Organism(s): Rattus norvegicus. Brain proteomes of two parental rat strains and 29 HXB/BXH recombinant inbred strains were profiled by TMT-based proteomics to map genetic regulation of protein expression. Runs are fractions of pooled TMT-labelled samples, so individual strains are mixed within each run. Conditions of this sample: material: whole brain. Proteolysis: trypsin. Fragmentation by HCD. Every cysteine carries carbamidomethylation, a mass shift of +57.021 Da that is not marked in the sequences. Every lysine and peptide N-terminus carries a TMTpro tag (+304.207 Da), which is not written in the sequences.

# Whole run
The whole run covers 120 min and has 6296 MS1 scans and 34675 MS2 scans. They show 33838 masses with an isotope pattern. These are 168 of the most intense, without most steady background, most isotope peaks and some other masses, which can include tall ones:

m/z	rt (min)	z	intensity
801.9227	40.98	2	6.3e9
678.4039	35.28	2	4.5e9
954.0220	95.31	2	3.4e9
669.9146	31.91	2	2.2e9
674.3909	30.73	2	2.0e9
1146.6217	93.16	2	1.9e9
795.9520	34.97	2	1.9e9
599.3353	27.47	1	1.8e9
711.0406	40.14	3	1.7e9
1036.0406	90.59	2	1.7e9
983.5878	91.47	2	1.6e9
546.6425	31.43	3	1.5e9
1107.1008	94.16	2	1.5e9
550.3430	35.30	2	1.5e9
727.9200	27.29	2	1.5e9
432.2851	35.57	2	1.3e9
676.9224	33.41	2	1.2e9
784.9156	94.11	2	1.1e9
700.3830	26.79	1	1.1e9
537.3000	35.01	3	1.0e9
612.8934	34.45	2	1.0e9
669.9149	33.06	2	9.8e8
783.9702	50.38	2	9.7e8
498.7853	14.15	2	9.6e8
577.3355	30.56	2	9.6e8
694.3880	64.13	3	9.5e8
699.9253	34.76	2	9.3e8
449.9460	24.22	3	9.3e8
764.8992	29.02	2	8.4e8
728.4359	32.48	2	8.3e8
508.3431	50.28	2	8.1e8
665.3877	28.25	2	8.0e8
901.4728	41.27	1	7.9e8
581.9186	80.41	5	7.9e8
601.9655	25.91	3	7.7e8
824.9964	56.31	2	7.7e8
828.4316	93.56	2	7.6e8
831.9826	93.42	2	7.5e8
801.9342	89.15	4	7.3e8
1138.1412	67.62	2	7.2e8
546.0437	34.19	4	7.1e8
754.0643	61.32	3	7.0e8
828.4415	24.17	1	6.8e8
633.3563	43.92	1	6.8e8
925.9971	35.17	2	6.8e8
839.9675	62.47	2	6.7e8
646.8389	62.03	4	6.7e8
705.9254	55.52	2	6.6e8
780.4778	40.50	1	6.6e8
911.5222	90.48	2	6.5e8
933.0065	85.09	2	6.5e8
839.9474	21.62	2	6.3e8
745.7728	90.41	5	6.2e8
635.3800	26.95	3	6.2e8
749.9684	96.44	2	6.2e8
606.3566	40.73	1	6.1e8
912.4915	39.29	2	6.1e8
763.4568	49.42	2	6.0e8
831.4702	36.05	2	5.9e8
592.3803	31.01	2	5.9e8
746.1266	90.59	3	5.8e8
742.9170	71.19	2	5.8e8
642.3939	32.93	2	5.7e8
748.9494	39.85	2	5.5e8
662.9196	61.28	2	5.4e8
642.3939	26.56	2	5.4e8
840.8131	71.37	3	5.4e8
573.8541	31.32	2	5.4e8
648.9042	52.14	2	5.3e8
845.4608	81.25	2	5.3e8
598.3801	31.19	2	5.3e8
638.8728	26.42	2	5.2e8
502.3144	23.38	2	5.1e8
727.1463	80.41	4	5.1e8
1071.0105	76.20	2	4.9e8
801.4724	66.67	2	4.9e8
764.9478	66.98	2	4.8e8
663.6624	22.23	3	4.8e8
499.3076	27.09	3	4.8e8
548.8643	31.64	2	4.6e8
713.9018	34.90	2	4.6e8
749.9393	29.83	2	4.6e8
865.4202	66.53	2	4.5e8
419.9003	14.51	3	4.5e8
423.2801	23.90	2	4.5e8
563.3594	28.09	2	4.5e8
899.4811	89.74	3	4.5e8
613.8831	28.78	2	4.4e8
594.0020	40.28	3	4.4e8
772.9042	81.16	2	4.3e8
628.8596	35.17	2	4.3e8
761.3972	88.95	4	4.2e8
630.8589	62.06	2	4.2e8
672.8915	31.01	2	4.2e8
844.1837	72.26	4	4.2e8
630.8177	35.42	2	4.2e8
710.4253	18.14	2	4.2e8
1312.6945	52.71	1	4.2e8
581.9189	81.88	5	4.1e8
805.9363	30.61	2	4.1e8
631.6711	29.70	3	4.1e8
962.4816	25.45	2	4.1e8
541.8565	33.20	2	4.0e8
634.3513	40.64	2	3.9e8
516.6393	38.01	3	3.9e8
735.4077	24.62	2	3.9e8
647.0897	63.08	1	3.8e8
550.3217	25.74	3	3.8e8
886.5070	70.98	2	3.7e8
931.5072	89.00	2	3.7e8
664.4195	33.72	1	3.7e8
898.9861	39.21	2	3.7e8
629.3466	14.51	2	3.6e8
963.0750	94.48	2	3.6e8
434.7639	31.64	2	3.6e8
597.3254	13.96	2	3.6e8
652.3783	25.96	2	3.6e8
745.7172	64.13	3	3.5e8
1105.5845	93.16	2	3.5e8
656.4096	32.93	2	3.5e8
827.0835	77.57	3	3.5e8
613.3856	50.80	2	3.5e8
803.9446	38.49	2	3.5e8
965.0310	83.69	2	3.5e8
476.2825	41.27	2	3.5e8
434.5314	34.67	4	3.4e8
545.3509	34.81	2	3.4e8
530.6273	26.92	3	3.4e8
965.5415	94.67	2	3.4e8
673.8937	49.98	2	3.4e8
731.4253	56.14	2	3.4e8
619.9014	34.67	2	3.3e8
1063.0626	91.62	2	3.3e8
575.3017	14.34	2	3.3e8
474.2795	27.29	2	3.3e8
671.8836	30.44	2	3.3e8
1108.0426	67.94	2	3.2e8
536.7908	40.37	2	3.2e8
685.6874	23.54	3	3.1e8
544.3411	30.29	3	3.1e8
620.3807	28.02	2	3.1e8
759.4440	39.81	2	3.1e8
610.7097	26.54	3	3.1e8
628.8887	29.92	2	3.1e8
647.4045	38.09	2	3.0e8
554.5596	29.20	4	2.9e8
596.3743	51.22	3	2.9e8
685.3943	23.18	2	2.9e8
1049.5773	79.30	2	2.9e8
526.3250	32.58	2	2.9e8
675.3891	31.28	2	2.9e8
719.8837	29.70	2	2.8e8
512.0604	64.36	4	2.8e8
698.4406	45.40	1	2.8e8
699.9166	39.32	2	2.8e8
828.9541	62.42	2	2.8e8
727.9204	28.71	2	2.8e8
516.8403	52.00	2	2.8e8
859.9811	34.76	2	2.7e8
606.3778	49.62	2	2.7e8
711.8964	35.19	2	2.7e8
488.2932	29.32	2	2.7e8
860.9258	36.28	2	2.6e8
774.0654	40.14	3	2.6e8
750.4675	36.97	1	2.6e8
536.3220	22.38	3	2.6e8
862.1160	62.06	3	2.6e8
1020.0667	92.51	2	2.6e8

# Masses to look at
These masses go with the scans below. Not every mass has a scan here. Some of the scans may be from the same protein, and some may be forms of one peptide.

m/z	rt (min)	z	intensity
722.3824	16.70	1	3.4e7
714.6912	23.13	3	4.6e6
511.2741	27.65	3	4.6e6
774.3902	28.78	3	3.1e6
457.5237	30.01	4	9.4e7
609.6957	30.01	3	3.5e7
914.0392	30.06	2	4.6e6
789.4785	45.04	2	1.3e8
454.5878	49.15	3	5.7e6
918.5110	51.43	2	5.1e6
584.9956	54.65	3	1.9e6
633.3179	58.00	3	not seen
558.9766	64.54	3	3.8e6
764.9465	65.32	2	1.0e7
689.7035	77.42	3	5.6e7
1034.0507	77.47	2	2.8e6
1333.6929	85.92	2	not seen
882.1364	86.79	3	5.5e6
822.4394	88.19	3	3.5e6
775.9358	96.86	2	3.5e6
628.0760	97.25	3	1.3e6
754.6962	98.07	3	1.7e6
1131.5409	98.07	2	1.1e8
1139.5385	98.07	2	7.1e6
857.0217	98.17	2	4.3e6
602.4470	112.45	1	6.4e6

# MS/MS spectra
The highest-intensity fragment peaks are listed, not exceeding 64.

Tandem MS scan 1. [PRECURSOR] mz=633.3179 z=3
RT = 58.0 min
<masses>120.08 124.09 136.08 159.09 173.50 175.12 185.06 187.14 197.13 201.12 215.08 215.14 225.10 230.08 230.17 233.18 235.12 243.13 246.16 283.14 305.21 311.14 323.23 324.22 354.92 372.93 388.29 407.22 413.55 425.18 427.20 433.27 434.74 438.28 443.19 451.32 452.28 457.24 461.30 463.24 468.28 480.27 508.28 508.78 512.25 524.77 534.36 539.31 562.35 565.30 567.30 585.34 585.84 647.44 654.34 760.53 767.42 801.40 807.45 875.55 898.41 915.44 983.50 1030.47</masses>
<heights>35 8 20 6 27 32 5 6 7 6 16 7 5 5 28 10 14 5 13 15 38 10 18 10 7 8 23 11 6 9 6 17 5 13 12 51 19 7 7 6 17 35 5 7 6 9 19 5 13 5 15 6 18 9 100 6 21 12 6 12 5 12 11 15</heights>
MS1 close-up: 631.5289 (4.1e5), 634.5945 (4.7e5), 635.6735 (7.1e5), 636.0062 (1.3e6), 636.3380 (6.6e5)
Fragment ions: 175.12 (y1) | 246.16 (y2) | 480.27 (y4) | 567.30 (y5) | 801.40 (y7) | 915.44 (y8) | 1030.47 (y9) | 452.28 (b1) | 539.31 (b2) | 654.34 (b3) | 767.42 (b4) | 983.50 (b6) | 463.24 (y4-NH3) | 898.41 (y8-NH3) | 120.08 (imm. F) | 305.21 (intact tag)
Plausible peptides: {"FSDLTDNFSSPHAR": "99%"}
From: Double-stranded RNA-specific editase 1 (Adarb1, P51400)

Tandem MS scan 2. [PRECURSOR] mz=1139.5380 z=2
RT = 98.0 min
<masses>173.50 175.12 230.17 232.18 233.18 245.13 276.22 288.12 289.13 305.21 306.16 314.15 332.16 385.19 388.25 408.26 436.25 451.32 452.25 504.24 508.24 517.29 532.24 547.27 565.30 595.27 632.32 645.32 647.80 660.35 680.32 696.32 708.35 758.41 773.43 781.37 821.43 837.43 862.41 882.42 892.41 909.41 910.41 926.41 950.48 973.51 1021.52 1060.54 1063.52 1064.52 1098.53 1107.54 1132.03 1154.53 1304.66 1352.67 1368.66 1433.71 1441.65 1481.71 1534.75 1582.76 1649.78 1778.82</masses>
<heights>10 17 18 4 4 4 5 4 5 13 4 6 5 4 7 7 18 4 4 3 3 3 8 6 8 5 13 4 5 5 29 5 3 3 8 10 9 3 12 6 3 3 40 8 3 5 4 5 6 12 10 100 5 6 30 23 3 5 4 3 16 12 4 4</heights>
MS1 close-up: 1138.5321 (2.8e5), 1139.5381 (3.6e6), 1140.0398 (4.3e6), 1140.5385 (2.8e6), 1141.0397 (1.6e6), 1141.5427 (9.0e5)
Fragment ions: 175.12 (y1) | 306.16 (y2) | 508.24 (y4) | 595.27 (y5) | 708.35 (y6) | 821.43 (y7) | 950.48 (y8) | 1021.52 (y9) | 1352.67 (y12) | 1481.71 (y13) | 1582.76 (y14) | 452.25 (b1) | 696.32 (b3) | 926.41 (b5) | 289.13 (y2-NH3) | 517.29 (b2-CH4SO) | 632.32 (b3-CH4SO) | 862.41 (b5-CH4SO) | 1107.54 (parent-CH4SO 2+) | 305.21 (intact tag)
Plausible peptides: {"M(+15.99)EDTEPFSAELLSAMMR": "85%", "MEDTEP(+15.99)FSAELLSAMMR": "10%"}
The doubt is over which residue is modified.
From: Guanine nucleotide-binding protein G(o) subunit alpha (Gnao1, P59215)

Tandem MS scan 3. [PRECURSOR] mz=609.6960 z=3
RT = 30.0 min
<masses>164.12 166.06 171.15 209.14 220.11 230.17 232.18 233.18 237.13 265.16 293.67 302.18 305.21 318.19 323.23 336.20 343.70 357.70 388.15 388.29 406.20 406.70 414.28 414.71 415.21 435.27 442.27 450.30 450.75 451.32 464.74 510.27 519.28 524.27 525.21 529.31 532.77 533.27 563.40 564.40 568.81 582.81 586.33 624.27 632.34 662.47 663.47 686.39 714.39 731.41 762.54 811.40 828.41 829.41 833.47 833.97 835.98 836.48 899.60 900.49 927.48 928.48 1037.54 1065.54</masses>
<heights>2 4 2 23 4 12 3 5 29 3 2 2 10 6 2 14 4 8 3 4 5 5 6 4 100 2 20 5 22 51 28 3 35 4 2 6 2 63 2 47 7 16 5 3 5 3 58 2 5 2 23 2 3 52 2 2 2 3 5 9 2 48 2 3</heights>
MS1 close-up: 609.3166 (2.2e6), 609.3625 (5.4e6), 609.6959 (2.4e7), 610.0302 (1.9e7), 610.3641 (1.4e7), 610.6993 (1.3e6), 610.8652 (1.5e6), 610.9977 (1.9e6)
Fragment ions: 451.32 (y1) | 564.40 (y2) | 663.47 (y3) | 762.54 (y4) | 899.60 (y5) | 450.30 (y5 2+) | 442.27 (b1) | 529.31 (b2) | 265.16 (b2 2+) | 586.33 (b3) | 293.67 (b3 2+) | 714.39 (b4) | 357.70 (b4 2+) | 829.41 (b5) | 415.21 (b5 2+) | 928.48 (b6) | 464.74 (b6 2+) | 1065.54 (b7) | 533.27 (b7 2+) | 582.81 (b8 2+) | 632.34 (b9 2+) | 811.40 (b5-H2O) | 406.20 (b5-H2O 2+) | 406.70 (b5-NH3 2+) | 524.27 (b7-H2O 2+) | 414.28 (a1) | 686.39 (a4) | 900.49 (a6) | 1037.54 (a7) | 209.14 (internal-VH-CO) | 237.13 (internal-VH) | 336.20 (internal-VHV) | 388.15 (internal-SGQD) | 435.27 (internal-VHVV) | 305.21 (intact tag)
Plausible peptides: {"HSGQDVHVVLK": "99%"}
From: NSFL1 cofactor p47 (Nsfl1c, O35987)

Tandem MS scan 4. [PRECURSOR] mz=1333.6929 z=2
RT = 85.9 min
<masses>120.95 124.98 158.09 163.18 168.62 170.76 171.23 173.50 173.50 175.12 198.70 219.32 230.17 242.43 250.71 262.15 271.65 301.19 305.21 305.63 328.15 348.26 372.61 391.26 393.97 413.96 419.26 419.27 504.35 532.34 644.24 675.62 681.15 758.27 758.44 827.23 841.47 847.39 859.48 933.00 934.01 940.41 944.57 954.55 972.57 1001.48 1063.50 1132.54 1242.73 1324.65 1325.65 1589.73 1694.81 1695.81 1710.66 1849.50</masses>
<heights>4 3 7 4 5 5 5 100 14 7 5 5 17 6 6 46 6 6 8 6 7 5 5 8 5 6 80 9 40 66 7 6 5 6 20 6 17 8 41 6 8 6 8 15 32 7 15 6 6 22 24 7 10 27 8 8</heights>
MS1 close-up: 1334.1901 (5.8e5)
Fragment ions: 175.12 (y1) | 262.15 (y2) | 847.39 (y9) | 1324.65 (y14) | 1694.81 (y17) | 419.26 (b1) | 532.34 (b2) | 758.44 (b4) | 859.48 (b5) | 972.57 (b6) | 158.09 (y1-NH3) | 841.47 (b5-H2O) | 954.55 (b6-H2O) | 391.26 (a1) | 504.35 (a2) | 944.57 (a6) | 328.15 (internal-PET) | 305.21 (intact tag) | 1325.65 (y14 iso1)
Plausible peptides: {"NLPETIPWSPPPSVGASGTPDSR": "90%"}
From: Serine/threonine-protein kinase N1 (Pkn1, Q63433)

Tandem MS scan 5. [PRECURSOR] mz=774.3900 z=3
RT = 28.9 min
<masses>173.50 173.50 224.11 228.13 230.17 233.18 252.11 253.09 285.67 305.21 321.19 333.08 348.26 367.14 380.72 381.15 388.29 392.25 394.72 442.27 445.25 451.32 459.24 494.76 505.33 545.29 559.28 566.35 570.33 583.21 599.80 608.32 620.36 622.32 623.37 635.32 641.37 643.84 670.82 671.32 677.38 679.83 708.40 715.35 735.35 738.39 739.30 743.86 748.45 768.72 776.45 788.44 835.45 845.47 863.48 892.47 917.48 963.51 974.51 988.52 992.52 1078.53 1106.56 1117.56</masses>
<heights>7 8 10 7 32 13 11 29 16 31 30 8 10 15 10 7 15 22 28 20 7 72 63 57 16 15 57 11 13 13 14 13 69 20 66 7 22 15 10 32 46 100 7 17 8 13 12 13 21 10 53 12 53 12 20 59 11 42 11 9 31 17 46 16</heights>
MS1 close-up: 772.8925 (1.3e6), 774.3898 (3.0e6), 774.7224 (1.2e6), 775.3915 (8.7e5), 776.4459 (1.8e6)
Fragment ions: 451.32 (y1) | 566.35 (y2) | 623.37 (y3) | 738.39 (y4) | 835.45 (y5) | 892.47 (y6) | 963.51 (y7) | 1078.53 (y8) | 392.25 (b1) | 505.33 (b2) | 620.36 (b3) | 677.38 (b4) | 776.45 (b5) | 863.48 (b6) | 992.52 (b7) | 1106.56 (b8) | 622.32 (b9 2+) | 679.83 (b10 2+) | 715.35 (b11 2+) | 743.86 (b12 2+) | 845.47 (b6-H2O) | 974.51 (b7-H2O) | 670.82 (b10-H2O 2+) | 671.32 (b10-NH3 2+) | 735.35 (b12-NH3 2+) | 748.45 (a5) | 768.72 (parent-NH3 3+) | 224.11 (internal-NH-CO) | 252.11 (internal-NH) | 253.09 (internal-HD) | 367.14 (internal-NHD) | 381.15 (internal-ENH) | 305.21 (intact tag)
Plausible peptides: {"SLDGVSENHDAGPDGDK": "99%"}
From: a variant or close relative of Band 4.1-like protein 1 (Epb41l1, Q9WTP0)

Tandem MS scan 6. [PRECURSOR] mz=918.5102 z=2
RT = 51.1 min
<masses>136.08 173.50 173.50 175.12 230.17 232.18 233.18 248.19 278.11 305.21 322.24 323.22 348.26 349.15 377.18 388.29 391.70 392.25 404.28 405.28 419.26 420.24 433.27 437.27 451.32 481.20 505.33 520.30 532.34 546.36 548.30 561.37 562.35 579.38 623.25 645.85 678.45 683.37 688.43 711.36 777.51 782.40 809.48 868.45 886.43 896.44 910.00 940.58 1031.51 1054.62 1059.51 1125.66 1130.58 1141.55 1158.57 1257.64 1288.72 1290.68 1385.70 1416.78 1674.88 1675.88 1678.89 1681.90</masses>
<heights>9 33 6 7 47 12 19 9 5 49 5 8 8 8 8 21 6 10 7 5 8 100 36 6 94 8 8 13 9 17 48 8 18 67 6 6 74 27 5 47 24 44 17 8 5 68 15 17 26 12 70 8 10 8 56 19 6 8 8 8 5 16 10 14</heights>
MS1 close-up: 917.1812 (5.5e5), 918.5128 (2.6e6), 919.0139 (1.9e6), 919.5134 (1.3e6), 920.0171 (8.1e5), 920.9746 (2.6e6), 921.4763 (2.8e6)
Fragment ions: 451.32 (y1) | 579.38 (y2) | 678.45 (y3) | 777.51 (y4) | 940.58 (y5) | 1054.62 (y6) | 1125.66 (y7) | 1288.72 (y8) | 1416.78 (y9) | 420.24 (b1) | 548.30 (b2) | 711.36 (b3) | 782.40 (b4) | 896.44 (b5) | 1059.51 (b6) | 1158.57 (b7) | 1257.64 (b8) | 1385.70 (b9) | 561.37 (y2-H2O) | 562.35 (y2-NH3) | 1141.55 (b7-NH3) | 392.25 (a1) | 520.30 (a2) | 683.37 (a3) | 868.45 (a5) | 1031.51 (a6) | 1130.58 (a7) | 910.00 (parent-NH3 2+) | 278.11 (internal-NY) | 349.15 (internal-YAN) | 377.18 (internal-NYV) | 136.08 (imm. Y) | 305.21 (intact tag)
Plausible peptides: {"DQYANYVVQK": "99%"}
From: Pumilio homolog 1 (Pum1, A6ISP6)

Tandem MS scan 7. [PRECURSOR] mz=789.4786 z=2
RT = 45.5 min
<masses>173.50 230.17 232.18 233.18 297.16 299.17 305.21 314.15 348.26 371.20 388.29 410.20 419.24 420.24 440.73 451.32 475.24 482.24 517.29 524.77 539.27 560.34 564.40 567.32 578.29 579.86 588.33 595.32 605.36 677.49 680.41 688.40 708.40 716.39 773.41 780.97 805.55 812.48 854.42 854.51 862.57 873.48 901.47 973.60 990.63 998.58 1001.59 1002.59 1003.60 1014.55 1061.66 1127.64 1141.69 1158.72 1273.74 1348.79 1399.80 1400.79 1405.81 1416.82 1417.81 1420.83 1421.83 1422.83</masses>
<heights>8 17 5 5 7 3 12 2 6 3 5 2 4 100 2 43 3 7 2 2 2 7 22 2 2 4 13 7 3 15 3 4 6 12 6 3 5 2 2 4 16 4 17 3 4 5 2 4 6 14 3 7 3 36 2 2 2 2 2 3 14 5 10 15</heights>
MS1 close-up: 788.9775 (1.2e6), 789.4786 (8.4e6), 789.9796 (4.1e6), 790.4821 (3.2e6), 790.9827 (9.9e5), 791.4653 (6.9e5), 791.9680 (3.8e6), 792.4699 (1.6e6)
Fragment ions: 451.32 (y1) | 564.40 (y2) | 677.49 (y3) | 805.55 (y4) | 862.57 (y5) | 990.63 (y6) | 1061.66 (y7) | 1158.72 (y8) | 579.86 (y8 2+) | 420.24 (b1) | 517.29 (b2) | 588.33 (b3) | 716.39 (b4) | 773.41 (b5) | 901.47 (b6) | 1014.55 (b7) | 1127.64 (b8) | 973.60 (y6-NH3) | 1141.69 (y8-NH3) | 560.34 (a3) | 688.40 (a4) | 873.48 (a6) | 780.97 (parent-NH3 2+) | 297.16 (internal-PAQ) | 299.17 (internal-GQL) | 314.15 (internal-QGQ) | 482.24 (internal-PAQGQ) | 595.32 (internal-PAQGQL) | 305.21 (intact tag)
Plausible peptides: {"DPAQGQLLK": "99%"}
From: Glycerol-3-phosphate dehydrogenase [NAD(+)], cytoplasmic (Gpd1, O35077)

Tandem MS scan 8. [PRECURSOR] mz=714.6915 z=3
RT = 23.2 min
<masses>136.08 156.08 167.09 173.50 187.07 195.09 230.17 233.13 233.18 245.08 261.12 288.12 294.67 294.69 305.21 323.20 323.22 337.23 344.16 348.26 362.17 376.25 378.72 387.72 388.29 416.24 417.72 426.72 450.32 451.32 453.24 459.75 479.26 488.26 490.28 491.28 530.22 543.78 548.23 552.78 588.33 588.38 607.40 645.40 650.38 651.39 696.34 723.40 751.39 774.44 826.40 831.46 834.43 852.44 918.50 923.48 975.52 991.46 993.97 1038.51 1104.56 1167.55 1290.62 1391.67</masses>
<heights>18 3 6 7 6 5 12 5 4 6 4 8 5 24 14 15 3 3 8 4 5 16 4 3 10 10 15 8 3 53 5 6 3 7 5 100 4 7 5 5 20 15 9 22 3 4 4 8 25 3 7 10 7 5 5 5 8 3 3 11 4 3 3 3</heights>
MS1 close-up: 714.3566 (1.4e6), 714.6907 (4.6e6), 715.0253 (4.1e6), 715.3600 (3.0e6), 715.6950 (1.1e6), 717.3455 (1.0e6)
Fragment ions: 451.32 (y1) | 588.38 (y2) | 294.69 (y2 2+) | 645.40 (y3) | 323.20 (y3 2+) | 774.44 (y4) | 387.72 (y4 2+) | 831.46 (y5) | 416.24 (y5 2+) | 918.50 (y6) | 459.75 (y6 2+) | 975.52 (y7) | 488.26 (y7 2+) | 1104.56 (y8) | 552.78 (y8 2+) | 1290.62 (y10) | 1391.67 (y11) | 696.34 (y11 2+) | 826.40 (y13 2+) | 376.25 (b1) | 491.28 (b2) | 588.33 (b3) | 751.39 (b4) | 852.44 (b5) | 923.48 (b6) | 1038.51 (b7) | 1167.55 (b8) | 378.72 (y4-H2O 2+) | 479.26 (y7-H2O 2+) | 543.78 (y8-H2O 2+) | 834.43 (b5-H2O) | 348.26 (a1) | 723.40 (a4) | 167.09 (internal-GH-CO) | 187.07 (internal-AD) | 195.09 (internal-GH) | 233.13 (internal-PY-CO) | 245.08 (internal-DE) | 261.12 (internal-PY) | 288.12 (internal-TAD) | 344.16 (internal-PYT-H2O) | 362.17 (internal-PYT) | 548.23 (internal-PYTAD) | 136.08 (imm. Y) | 305.21 (intact tag)
Plausible peptides: {"ADPYTADEGSGEGHK": "99%"}
From: Ubiquitin carboxyl-terminal hydrolase 47 (Usp47, A0A8I6A571)

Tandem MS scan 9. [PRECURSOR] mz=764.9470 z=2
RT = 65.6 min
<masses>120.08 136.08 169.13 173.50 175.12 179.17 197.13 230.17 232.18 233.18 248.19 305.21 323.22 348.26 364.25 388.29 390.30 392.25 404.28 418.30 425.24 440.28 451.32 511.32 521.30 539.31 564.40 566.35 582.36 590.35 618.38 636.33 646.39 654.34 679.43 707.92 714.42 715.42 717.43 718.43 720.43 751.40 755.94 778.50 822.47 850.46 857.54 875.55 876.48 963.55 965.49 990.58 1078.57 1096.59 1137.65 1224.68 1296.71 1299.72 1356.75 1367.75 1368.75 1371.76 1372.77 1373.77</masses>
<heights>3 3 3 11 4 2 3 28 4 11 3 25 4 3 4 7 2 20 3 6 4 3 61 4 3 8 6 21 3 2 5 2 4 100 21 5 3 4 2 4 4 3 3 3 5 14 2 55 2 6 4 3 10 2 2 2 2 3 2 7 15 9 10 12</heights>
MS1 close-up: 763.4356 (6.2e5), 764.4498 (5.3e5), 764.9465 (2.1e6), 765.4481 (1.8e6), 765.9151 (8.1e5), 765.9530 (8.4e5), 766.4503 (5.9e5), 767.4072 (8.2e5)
Fragment ions: 451.32 (y1) | 566.35 (y2) | 679.43 (y3) | 778.50 (y4) | 875.55 (y5) | 990.58 (y6) | 1137.65 (y7) | 392.25 (b1) | 539.31 (b2) | 654.34 (b3) | 751.40 (b4) | 850.46 (b5) | 963.55 (b6) | 1078.57 (b7) | 857.54 (y5-H2O) | 521.30 (b2-H2O) | 636.33 (b3-H2O) | 364.25 (a1) | 511.32 (a2) | 822.47 (a5) | 755.94 (parent-H2O 2+) | 169.13 (internal-PV-CO) | 197.13 (internal-PV) | 425.24 (internal-DPVL) | 120.08 (imm. F) | 305.21 (intact tag)
Plausible peptides: {"SFDPVLDK": "99%"}
From: Ubiquinone biosynthesis O-methyltransferase, mitochondrial (Coq3, Q63159)

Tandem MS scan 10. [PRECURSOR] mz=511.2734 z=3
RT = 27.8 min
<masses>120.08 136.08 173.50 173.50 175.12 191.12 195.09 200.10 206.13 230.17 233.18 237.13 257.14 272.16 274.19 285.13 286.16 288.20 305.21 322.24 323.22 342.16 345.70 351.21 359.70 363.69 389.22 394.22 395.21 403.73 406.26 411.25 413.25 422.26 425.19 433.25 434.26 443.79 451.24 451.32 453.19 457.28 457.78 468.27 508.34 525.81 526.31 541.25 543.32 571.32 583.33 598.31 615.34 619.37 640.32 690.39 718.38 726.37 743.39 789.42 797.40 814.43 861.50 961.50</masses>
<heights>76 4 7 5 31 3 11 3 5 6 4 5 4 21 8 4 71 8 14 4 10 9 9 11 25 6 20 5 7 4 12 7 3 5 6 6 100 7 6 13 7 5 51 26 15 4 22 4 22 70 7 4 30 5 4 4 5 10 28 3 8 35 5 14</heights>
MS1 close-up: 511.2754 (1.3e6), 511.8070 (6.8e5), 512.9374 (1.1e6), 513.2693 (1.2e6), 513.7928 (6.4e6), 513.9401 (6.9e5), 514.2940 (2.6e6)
Fragment ions: 175.12 (y1) | 274.19 (y2) | 411.25 (y3) | 206.13 (y3 2+) | 468.27 (y4) | 615.34 (y5) | 743.39 (y6) | 814.43 (y7) | 961.50 (y8) | 434.26 (b1) | 571.32 (b2) | 286.16 (b2 2+) | 718.38 (b3) | 359.70 (b3 2+) | 789.42 (b4) | 395.21 (b4 2+) | 394.22 (y3-NH3) | 451.24 (y4-NH3) | 598.31 (y5-NH3) | 726.37 (y6-NH3) | 363.69 (y6-NH3 2+) | 797.40 (y7-NH3) | 406.26 (a1) | 543.32 (a2) | 690.39 (a3) | 195.09 (internal-GH) | 200.10 (internal-AQ) | 237.13 (internal-HV) | 257.14 (internal-HF-CO) | 285.13 (internal-HF) | 342.16 (internal-FGH) | 120.08 (imm. F) | 305.21 (intact tag)
Plausible peptides: {"EHFAQFGHVR": "99%"}
From: SRA stem-loop-interacting RNA-binding protein, mitochondrial (Slirp, D4A4W6)

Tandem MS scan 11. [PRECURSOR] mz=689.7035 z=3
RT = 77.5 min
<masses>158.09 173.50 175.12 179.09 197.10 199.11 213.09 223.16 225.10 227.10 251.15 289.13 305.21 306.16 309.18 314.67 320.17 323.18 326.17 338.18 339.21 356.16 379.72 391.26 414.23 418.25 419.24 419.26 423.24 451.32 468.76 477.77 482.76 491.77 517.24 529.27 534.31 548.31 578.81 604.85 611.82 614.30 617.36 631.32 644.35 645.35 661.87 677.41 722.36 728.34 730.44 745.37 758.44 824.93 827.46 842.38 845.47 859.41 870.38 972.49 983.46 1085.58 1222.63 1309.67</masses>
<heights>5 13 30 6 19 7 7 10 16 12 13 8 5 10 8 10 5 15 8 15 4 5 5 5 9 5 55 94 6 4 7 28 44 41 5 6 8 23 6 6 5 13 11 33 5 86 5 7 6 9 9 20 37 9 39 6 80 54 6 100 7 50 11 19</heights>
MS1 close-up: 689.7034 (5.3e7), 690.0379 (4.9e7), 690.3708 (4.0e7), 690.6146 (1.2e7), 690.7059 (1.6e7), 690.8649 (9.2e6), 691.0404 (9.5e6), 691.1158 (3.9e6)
Fragment ions: 175.12 (y1) | 306.16 (y2) | 419.24 (y3) | 631.32 (y5) | 745.37 (y6) | 859.41 (y7) | 972.49 (y8) | 1085.58 (y9) | 1222.63 (y10) | 611.82 (y10 2+) | 1309.67 (y11) | 419.26 (b1) | 645.35 (b3) | 758.44 (b4) | 845.47 (b5) | 491.77 (b6 2+) | 548.31 (b7 2+) | 604.85 (b8 2+) | 661.87 (b9 2+) | 824.93 (b12 2+) | 158.09 (y1-NH3) | 289.13 (y2-NH3) | 517.24 (y4-NH3) | 614.30 (y5-NH3) | 728.34 (y6-NH3) | 842.38 (y7-NH3) | 827.46 (b5-H2O) | 482.76 (b6-H2O 2+) | 391.26 (a1) | 617.36 (a3) | 730.44 (a4) | 197.10 (internal-SH-CO) | 199.11 (internal-PE-CO) | 213.09 (internal-PD) | 223.16 (internal-HL-CO) | 225.10 (internal-SH) | 227.10 (internal-PE) | 251.15 (internal-HL) | 320.17 (internal-ISH-H2O) | 326.17 (internal-PDI) | 338.18 (internal-ISH) | 305.21 (intact tag)
Plausible peptides: {"NPEISHLLNNPDIMR": "99%"}
From: Ubiquilin 2 (Ubqln2, D4AA63)

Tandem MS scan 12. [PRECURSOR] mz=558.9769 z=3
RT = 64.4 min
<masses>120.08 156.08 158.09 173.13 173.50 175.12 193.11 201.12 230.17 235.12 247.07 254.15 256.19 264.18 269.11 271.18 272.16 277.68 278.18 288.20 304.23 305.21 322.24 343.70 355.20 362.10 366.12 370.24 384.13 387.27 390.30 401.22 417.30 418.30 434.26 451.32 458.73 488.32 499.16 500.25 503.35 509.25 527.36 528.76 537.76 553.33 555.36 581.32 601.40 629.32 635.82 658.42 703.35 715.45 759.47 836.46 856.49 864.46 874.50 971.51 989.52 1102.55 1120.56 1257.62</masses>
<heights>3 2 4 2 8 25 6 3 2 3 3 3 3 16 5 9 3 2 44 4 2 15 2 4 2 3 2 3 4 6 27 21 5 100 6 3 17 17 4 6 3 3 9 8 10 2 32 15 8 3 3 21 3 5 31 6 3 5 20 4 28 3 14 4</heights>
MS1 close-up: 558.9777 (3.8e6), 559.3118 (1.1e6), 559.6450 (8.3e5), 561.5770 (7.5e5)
Fragment ions: 175.12 (y1) | 288.20 (y2) | 387.27 (y3) | 488.32 (y4) | 601.40 (y5) | 658.42 (y6) | 759.47 (y7) | 874.50 (y8) | 989.52 (y9) | 1120.56 (y10) | 1257.62 (y11) | 629.32 (y11 2+) | 418.30 (b1) | 555.36 (b2) | 278.18 (b2 2+) | 343.70 (b3 2+) | 401.22 (b4 2+) | 458.73 (b5 2+) | 509.25 (b6 2+) | 537.76 (b7 2+) | 158.09 (y1-NH3) | 271.18 (y2-NH3) | 370.24 (y3-NH3) | 856.49 (y8-H2O) | 971.51 (y9-H2O) | 1102.55 (y10-H2O) | 500.25 (b6-H2O 2+) | 528.76 (b7-H2O 2+) | 635.82 (b9-H2O 2+) | 390.30 (a1) | 527.36 (a2) | 173.13 (internal-TV-CO) | 201.12 (internal-TV) | 247.07 (internal-MD) | 254.15 (internal-TGL-H2O) | 269.11 (internal-HM) | 272.16 (internal-TGL) | 362.10 (internal-MDD) | 384.13 (internal-HMD) | 499.16 (internal-HMDD) | 305.21 (intact tag)
Plausible peptides: {"IHMDDTGLTVLR": "99%"}
From: Protein unc-13 homolog A (Unc13a, Q62768)

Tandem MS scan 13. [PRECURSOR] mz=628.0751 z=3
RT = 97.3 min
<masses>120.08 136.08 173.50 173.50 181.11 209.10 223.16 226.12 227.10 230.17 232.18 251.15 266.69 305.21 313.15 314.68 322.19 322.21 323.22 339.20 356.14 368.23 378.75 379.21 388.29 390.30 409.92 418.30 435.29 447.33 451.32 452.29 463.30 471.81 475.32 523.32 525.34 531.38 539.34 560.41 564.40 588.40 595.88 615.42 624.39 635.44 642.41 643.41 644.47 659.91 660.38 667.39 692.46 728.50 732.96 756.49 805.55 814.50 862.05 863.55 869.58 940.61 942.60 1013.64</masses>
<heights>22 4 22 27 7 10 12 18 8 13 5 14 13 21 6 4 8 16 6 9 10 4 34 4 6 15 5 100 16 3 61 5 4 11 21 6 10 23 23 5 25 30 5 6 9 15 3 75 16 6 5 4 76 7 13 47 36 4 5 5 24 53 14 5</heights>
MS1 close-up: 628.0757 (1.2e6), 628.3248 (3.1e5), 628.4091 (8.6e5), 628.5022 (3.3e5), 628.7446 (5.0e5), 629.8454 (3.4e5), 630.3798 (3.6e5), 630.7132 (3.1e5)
Fragment ions: 451.32 (y1) | 564.40 (y2) | 635.44 (y3) | 692.46 (y4) | 805.55 (y5) | 942.60 (y6) | 471.81 (y6 2+) | 1013.64 (y7) | 732.96 (y11 2+) | 418.30 (b1) | 643.41 (b3) | 756.49 (b4) | 869.58 (b5) | 940.61 (b6) | 539.34 (b7 2+) | 595.88 (b8 2+) | 624.39 (b9 2+) | 659.91 (b10 2+) | 390.30 (a1) | 615.42 (a3) | 728.50 (a4) | 181.11 (internal-AH-CO) | 209.10 (internal-AH) | 223.16 (internal-HL-CO) | 226.12 (internal-PQ) | 251.15 (internal-HL) | 322.19 (internal-LAH) | 339.20 (internal-PQI) | 379.21 (internal-AHLG) | 452.29 (internal-PQIL) | 523.32 (internal-PQILA) | 660.38 (internal-PQILAH) | 305.21 (intact tag)
Plausible peptides: {"LPQILAHLGALK": "99%"}
From: Queuosine 5'-phosphate N-glycosylase/hydrolase (Qng1, A6KAK3)

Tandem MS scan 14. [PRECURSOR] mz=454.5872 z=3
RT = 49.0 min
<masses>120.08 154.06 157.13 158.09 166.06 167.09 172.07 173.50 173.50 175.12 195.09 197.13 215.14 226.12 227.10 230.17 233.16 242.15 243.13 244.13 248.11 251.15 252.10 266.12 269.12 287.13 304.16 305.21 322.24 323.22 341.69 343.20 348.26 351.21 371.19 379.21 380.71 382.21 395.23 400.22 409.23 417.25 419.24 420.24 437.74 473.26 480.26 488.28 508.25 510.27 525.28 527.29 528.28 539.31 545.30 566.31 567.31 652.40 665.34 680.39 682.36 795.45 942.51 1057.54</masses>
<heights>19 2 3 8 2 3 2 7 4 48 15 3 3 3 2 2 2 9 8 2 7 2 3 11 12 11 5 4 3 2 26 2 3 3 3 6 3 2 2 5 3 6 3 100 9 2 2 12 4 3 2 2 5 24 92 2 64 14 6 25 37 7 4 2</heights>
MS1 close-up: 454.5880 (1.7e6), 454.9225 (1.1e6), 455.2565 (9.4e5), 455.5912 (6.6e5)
Fragment ions: 175.12 (y1) | 304.16 (y2) | 417.25 (y3) | 488.28 (y4) | 545.30 (y5) | 682.36 (y6) | 341.69 (y6 2+) | 795.45 (y7) | 942.51 (y8) | 420.24 (b1) | 567.31 (b2) | 680.39 (b3) | 409.23 (b4 2+) | 437.74 (b5 2+) | 473.26 (b6 2+) | 158.09 (y1-NH3) | 287.13 (y2-NH3) | 400.22 (y3-NH3) | 527.29 (y5-H2O) | 528.28 (y5-NH3) | 665.34 (y6-NH3) | 539.31 (a2) | 652.40 (a3) | 167.09 (internal-HG-CO) | 195.09 (internal-HG) | 215.14 (internal-LE-CO) | 242.15 (internal-GAL) | 243.13 (internal-LE) | 251.15 (internal-LH) | 266.12 (internal-HGA) | 371.19 (internal-GALE) | 379.21 (internal-LHGA) | 120.08 (imm. F) | 305.21 (intact tag)
Plausible peptides: {"DFLHGALER": "99%"}
From: Protein unc-13 homolog A (Unc13a, Q62768)

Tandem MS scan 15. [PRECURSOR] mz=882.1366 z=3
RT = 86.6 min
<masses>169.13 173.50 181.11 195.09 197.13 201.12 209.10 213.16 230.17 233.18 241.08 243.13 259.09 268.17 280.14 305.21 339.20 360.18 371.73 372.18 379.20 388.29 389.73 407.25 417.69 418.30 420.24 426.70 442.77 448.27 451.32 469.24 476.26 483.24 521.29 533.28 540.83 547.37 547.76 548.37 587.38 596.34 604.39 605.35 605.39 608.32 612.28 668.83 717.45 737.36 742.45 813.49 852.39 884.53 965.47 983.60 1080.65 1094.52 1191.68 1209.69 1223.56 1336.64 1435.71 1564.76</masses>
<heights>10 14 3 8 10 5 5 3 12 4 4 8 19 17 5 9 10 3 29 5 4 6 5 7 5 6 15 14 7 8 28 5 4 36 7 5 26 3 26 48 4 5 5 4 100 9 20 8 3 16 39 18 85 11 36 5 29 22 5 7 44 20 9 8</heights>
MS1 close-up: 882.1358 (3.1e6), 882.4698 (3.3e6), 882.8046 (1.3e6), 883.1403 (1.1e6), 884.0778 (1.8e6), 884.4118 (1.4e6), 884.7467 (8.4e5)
Fragment ions: 451.32 (y1) | 548.37 (y2) | 605.39 (y3) | 742.45 (y4) | 371.73 (y4 2+) | 813.49 (y5) | 407.25 (y5 2+) | 884.53 (y6) | 442.77 (y6 2+) | 983.60 (y7) | 1080.65 (y8) | 540.83 (y8 2+) | 1209.69 (y9) | 605.35 (y9 2+) | 420.24 (b1) | 521.29 (b2) | 608.32 (b3) | 737.36 (b4) | 852.39 (b5) | 965.47 (b6) | 1094.52 (b7) | 1223.56 (b8) | 1336.64 (b9) | 1435.71 (b10) | 1564.76 (b11) | 587.38 (y3-H2O) | 1191.68 (y9-H2O) | 596.34 (y9-H2O 2+) | 169.13 (internal-PV-CO) | 181.11 (internal-AH-CO) | 195.09 (internal-HG) | 197.13 (internal-PV) | 209.10 (internal-AH) | 213.16 (internal-LV) | 241.08 (internal-EE-H2O) | 243.13 (internal-IE) | 259.09 (internal-EE) | 268.17 (internal-PVA) | 280.14 (internal-AAH) | 339.20 (internal-PVAA) | 372.18 (internal-IEE) | 476.26 (internal-PVAAH) | 533.28 (internal-PVAAHG) | 305.21 (intact tag)
Plausible peptides: {"DTSEDIEELVEPVAAHGPK": "99%"}
From: 26S proteasome non-ATPase regulatory subunit 1 (Psmd1, O88761)

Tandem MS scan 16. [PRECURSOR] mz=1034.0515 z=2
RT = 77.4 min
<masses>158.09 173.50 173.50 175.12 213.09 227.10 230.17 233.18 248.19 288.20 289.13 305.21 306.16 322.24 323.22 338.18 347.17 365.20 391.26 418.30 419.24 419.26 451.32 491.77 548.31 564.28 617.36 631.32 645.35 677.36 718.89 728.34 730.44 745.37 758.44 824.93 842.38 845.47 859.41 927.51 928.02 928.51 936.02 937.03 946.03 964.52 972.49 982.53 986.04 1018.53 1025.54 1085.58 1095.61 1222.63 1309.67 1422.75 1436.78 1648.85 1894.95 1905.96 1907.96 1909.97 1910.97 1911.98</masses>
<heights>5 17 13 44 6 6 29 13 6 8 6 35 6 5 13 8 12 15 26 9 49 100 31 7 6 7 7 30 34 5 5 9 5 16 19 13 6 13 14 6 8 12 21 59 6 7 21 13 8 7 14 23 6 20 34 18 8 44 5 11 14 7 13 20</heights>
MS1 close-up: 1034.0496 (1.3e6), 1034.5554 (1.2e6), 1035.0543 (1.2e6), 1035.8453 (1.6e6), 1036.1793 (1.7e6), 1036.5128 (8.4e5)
The same neutral mass as scan 11, in a different charge state and at about the same time. The peaks in common include that scan's y3, y5, y6, y7, y8, y9, y10 and y11.
Fragment ions: 175.12 (y1) | 306.16 (y2) | 419.24 (y3) | 631.32 (y5) | 745.37 (y6) | 859.41 (y7) | 972.49 (y8) | 1085.58 (y9) | 1222.63 (y10) | 1309.67 (y11) | 1422.75 (y12) | 419.26 (b1) | 645.35 (b3) | 758.44 (b4) | 845.47 (b5) | 982.53 (b6) | 1095.61 (b7) | 548.31 (b7 2+) | 1436.78 (b10) | 718.89 (b10 2+) | 1648.85 (b12) | 824.93 (b12 2+) | 158.09 (y1-NH3) | 289.13 (y2-NH3) | 728.34 (y6-NH3) | 842.38 (y7-NH3) | 964.52 (b6-H2O) | 391.26 (a1) | 617.36 (a3) | 730.44 (a4) | 1025.54 (parent-NH3 2+) | 213.09 (internal-PD) | 227.10 (internal-PE) | 338.18 (internal-ISH) | 564.28 (internal-PEISH) | 677.36 (internal-PEISHL) | 305.21 (intact tag)
Plausible peptides: {"NPEISHLLNNPDIMR": "99%"}
From: Ubiquilin 2 (Ubqln2, D4AA63)

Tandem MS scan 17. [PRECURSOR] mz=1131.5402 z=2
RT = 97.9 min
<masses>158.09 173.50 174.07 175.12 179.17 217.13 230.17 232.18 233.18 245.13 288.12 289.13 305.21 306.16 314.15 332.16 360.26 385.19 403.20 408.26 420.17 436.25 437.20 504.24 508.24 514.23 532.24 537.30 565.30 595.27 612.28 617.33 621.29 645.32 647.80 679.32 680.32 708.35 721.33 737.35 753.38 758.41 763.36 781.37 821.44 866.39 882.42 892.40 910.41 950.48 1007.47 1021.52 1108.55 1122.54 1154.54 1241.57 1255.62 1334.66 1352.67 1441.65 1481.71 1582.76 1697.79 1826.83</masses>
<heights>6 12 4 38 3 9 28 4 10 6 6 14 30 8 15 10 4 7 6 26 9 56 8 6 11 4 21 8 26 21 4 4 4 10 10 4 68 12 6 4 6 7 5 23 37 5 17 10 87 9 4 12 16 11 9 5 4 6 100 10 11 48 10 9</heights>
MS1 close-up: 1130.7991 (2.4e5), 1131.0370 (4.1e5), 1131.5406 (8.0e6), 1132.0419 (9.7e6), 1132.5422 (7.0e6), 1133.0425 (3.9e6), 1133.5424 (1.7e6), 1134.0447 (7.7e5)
Against scan 2, the neutral mass is about 16.00 Da lighter. Recurring here: scan 2's y5, y6, y7, y8, y9, y12, y13 and y14. Shifted by that mass: that scan's b1 to 436.25, b3 to 680.32, b5 to 910.41.
Fragment ions: 175.12 (y1) | 306.16 (y2) | 437.20 (y3) | 508.24 (y4) | 595.27 (y5) | 708.35 (y6) | 821.44 (y7) | 950.48 (y8) | 1021.52 (y9) | 1108.55 (y10) | 1255.62 (y11) | 1352.67 (y12) | 1481.71 (y13) | 1582.76 (y14) | 1697.79 (y15) | 1826.83 (y16) | 436.25 (b1) | 565.30 (b2) | 680.32 (b3) | 781.37 (b4) | 910.41 (b5) | 1007.47 (b6) | 1154.54 (b7) | 1241.57 (b8) | 1441.65 (b10) | 158.09 (y1-NH3) | 289.13 (y2-NH3) | 420.17 (y3-NH3) | 1334.66 (y12-H2O) | 763.36 (b4-H2O) | 892.40 (b5-H2O) | 408.26 (a1) | 537.30 (a2) | 753.38 (a4) | 882.42 (a5) | 1122.54 (parent-H2O 2+) | 217.13 (internal-PF-CO) | 245.13 (internal-PF) | 288.12 (internal-SAE) | 314.15 (internal-PFS-H2O) | 332.16 (internal-PFS) | 403.20 (internal-PFSA) | 532.24 (internal-PFSAE) | 645.32 (internal-PFSAEL) | 305.21 (intact tag)
Plausible peptides: {"MEDTEPFSAELLSAMMR": "99%"}
From: Guanine nucleotide-binding protein G(o) subunit alpha (Gnao1, P59215)

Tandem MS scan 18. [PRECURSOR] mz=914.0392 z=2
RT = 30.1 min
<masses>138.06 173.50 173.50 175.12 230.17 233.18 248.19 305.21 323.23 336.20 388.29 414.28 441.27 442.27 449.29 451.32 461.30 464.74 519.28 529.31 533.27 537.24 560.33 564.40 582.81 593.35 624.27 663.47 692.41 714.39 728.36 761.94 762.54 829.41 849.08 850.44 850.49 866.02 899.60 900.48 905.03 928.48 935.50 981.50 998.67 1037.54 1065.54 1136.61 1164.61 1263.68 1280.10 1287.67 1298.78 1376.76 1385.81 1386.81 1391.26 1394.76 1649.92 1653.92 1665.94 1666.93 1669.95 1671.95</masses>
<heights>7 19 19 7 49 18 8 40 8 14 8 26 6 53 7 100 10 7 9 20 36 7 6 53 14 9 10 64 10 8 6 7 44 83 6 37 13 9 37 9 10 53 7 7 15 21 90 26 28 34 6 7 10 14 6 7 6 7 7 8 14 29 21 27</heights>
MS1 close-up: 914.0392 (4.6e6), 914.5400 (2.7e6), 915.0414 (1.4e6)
The same neutral mass as scan 3, at another charge and at about the same time. The peaks in common include that scan's b7, b7 2+, b8 2+, y1, y2, y3, y4 and y5.
Fragment ions: 451.32 (y1) | 564.40 (y2) | 663.47 (y3) | 762.54 (y4) | 899.60 (y5) | 998.67 (y6) | 1298.78 (y9) | 1385.81 (y10) | 442.27 (b1) | 529.31 (b2) | 714.39 (b4) | 829.41 (b5) | 928.48 (b6) | 464.74 (b6 2+) | 1065.54 (b7) | 533.27 (b7 2+) | 1164.61 (b8) | 582.81 (b8 2+) | 1263.68 (b9) | 1376.76 (b10) | 414.28 (a1) | 900.48 (a6) | 1037.54 (a7) | 1136.61 (a8) | 905.03 (parent-H2O 2+) | 336.20 (internal-VHV) | 449.29 (internal-HVVL) | 305.21 (intact tag) | 1386.81 (y10 iso1)
Plausible peptides: {"HSGQDVHVVLK": "99%"}
From: NSFL1 cofactor p47 (Nsfl1c, O35987)

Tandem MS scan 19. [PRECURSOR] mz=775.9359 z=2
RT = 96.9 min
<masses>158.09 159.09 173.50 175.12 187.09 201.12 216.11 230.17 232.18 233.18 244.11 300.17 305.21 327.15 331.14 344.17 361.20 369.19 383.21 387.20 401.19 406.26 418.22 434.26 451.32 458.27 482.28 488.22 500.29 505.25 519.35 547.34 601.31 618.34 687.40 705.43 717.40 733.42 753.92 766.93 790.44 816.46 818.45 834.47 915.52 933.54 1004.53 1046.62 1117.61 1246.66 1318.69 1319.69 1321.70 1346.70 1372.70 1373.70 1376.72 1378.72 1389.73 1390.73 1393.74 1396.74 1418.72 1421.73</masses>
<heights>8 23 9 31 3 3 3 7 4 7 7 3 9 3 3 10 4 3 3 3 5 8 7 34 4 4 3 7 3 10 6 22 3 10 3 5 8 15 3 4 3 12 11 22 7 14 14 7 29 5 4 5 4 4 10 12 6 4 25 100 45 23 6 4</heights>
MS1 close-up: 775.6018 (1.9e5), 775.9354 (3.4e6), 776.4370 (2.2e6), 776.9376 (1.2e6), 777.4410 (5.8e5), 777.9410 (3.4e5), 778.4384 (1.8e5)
Fragment ions: 175.12 (y1) | 361.20 (y2) | 418.22 (y3) | 505.25 (y4) | 618.34 (y5) | 717.40 (y6) | 818.45 (y7) | 1004.53 (y8) | 1117.61 (y9) | 434.26 (b1) | 547.34 (b2) | 733.42 (b3) | 834.47 (b4) | 933.54 (b5) | 1046.62 (b6) | 158.09 (y1-NH3) | 344.17 (y2-NH3) | 401.19 (y3-NH3) | 488.22 (y4-NH3) | 601.31 (y5-NH3) | 816.46 (b4-H2O) | 915.52 (b5-H2O) | 406.26 (a1) | 519.35 (a2) | 705.43 (a3) | 766.93 (parent-H2O 2+) | 201.12 (internal-TV) | 216.11 (internal-GW-CO) | 244.11 (internal-GW) | 300.17 (internal-LW) | 331.14 (internal-SGW) | 369.19 (internal-WTV-H2O) | 387.20 (internal-WTV) | 500.29 (internal-LWTV) | 159.09 (imm. W) | 305.21 (intact tag)
Plausible peptides: {"ELWTVLSGWR": "99%"}
From: Sorcin (Sri, A0ABK0LNI2)

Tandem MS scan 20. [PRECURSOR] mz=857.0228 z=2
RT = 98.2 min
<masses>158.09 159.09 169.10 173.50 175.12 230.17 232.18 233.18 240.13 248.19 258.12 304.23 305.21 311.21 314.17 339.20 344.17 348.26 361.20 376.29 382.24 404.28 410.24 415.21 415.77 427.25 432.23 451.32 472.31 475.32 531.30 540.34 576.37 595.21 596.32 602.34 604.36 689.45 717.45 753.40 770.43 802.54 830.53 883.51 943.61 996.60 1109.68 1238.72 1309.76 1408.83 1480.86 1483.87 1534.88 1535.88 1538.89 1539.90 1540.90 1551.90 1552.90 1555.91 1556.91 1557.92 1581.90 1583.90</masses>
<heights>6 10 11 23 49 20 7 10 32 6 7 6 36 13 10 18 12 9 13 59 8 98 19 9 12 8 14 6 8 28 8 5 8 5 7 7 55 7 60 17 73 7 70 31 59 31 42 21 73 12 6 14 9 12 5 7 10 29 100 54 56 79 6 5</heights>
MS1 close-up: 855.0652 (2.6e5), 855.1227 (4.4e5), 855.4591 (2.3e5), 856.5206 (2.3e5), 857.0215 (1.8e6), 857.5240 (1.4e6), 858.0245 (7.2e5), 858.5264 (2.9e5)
Fragment ions: 175.12 (y1) | 361.20 (y2) | 432.23 (y3) | 531.30 (y4) | 602.34 (y5) | 770.43 (y7) | 883.51 (y8) | 996.60 (y9) | 1109.68 (y10) | 1238.72 (y11) | 1309.76 (y12) | 404.28 (b1) | 475.32 (b2) | 604.36 (b3) | 717.45 (b4) | 830.53 (b5) | 943.61 (b6) | 158.09 (y1-NH3) | 344.17 (y2-NH3) | 415.21 (y3-NH3) | 753.40 (y7-NH3) | 376.29 (a1) | 576.37 (a3) | 689.45 (a4) | 802.54 (a5) | 169.10 (internal-PA) | 240.13 (internal-PAA) | 258.12 (internal-AW) | 314.17 (internal-AEL) | 339.20 (internal-PAAV) | 410.24 (internal-PAAVA) | 427.25 (internal-AELL) | 596.32 (internal-PAAVAW) | 159.09 (imm. W) | 305.21 (intact tag)
Plausible peptides: {"VAELLLPAAVAWR": "99%"}
From: Queuosine 5'-phosphate N-glycosylase/hydrolase (Qng1, A6KAK3)

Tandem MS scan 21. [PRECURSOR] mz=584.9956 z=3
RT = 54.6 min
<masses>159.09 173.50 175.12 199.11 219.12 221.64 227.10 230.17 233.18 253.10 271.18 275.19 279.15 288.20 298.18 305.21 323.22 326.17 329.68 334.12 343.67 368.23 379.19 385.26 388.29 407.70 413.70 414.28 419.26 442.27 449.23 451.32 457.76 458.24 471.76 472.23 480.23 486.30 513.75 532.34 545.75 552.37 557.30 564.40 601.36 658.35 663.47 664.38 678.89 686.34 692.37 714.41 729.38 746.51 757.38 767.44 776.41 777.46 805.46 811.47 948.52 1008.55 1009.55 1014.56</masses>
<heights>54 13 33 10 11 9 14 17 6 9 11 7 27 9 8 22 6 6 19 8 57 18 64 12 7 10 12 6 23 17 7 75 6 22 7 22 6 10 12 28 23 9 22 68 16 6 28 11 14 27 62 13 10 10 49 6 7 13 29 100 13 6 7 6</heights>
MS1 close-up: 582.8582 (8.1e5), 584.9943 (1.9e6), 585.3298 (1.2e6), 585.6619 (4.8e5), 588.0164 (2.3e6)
Fragment ions: 175.12 (y1) | 288.20 (y2) | 385.26 (y3) | 486.30 (y4) | 714.41 (y6) | 811.47 (y7) | 948.52 (y8) | 419.26 (b1) | 532.34 (b2) | 692.37 (b3) | 805.46 (b4) | 471.76 (b5 2+) | 271.18 (y2-NH3) | 368.23 (y3-NH3) | 664.38 (a3) | 777.46 (a4) | 298.18 (internal-VTP) | 326.17 (internal-PEV) | 305.21 (intact tag)
Plausible peptides: {"NLCIHPEVTPLR": "99%"}
From: DNA 5'-3' helicase (Ercc2, A0A8I6AH26)

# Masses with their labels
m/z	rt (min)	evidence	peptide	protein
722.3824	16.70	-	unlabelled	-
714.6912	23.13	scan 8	ADPYTADEGSGEGHK	Usp47
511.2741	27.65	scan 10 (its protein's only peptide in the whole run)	EHFAQFGHVR	Slirp (rests on one peptide)
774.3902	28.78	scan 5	SLDGVSENHDAGPDGDK	a variant or close relative of Epb41l1
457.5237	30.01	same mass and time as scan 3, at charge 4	HSGQDVHVVLK	Nsfl1c
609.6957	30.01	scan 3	HSGQDVHVVLK	Nsfl1c
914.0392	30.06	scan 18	HSGQDVHVVLK	Nsfl1c
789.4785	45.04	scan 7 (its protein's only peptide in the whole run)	DPAQGQLLK	Gpd1 (rests on one peptide)
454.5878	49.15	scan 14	DFLHGALER	Unc13a
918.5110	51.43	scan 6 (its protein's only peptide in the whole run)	DQYANYVVQK	Pum1 (rests on one peptide)
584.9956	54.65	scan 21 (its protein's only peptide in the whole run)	NLCIHPEVTPLR	Ercc2 (rests on one peptide)
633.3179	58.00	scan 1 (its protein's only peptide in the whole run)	FSDLTDNFSSPHAR	Adarb1 (rests on one peptide)
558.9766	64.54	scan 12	IHMDDTGLTVLR	Unc13a
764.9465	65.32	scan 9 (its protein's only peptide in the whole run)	SFDPVLDK	Coq3 (rests on one peptide)
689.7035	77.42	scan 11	NPEISHLLNNPDIMR	Ubqln2
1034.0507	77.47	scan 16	NPEISHLLNNPDIMR	Ubqln2
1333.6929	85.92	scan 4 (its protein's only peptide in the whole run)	NLPETIPWSPPPSVGASGTPDSR	Pkn1 (rests on one peptide)
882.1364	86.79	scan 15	DTSEDIEELVEPVAAHGPK	Psmd1
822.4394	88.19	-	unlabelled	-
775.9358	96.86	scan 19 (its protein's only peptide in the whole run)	ELWTVLSGWR	Sri (rests on one peptide)
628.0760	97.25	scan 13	LPQILAHLGALK	Qng1
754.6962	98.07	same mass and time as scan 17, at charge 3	MEDTEPFSAELLSAMMR	Gnao1
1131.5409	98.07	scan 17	MEDTEPFSAELLSAMMR	Gnao1
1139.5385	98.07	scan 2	M(+15.99)EDTEPFSAELLSAMMR (site uncertain)	Gnao1
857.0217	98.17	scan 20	VAELLLPAAVAWR	Qng1
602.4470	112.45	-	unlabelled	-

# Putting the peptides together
- Scans 12 and 14: 2 peptides of Protein unc-13 homolog A (Unc13a, Q62768). These scans cover residues 1175-1183 and 1691-1702 of its 1735 residues.
- Scans 13 and 20: 2 peptides of Queuosine 5'-phosphate N-glycosylase/hydrolase (Qng1, A6KAK3). These scans cover residues 33-45 and 242-253 of its 341 residues.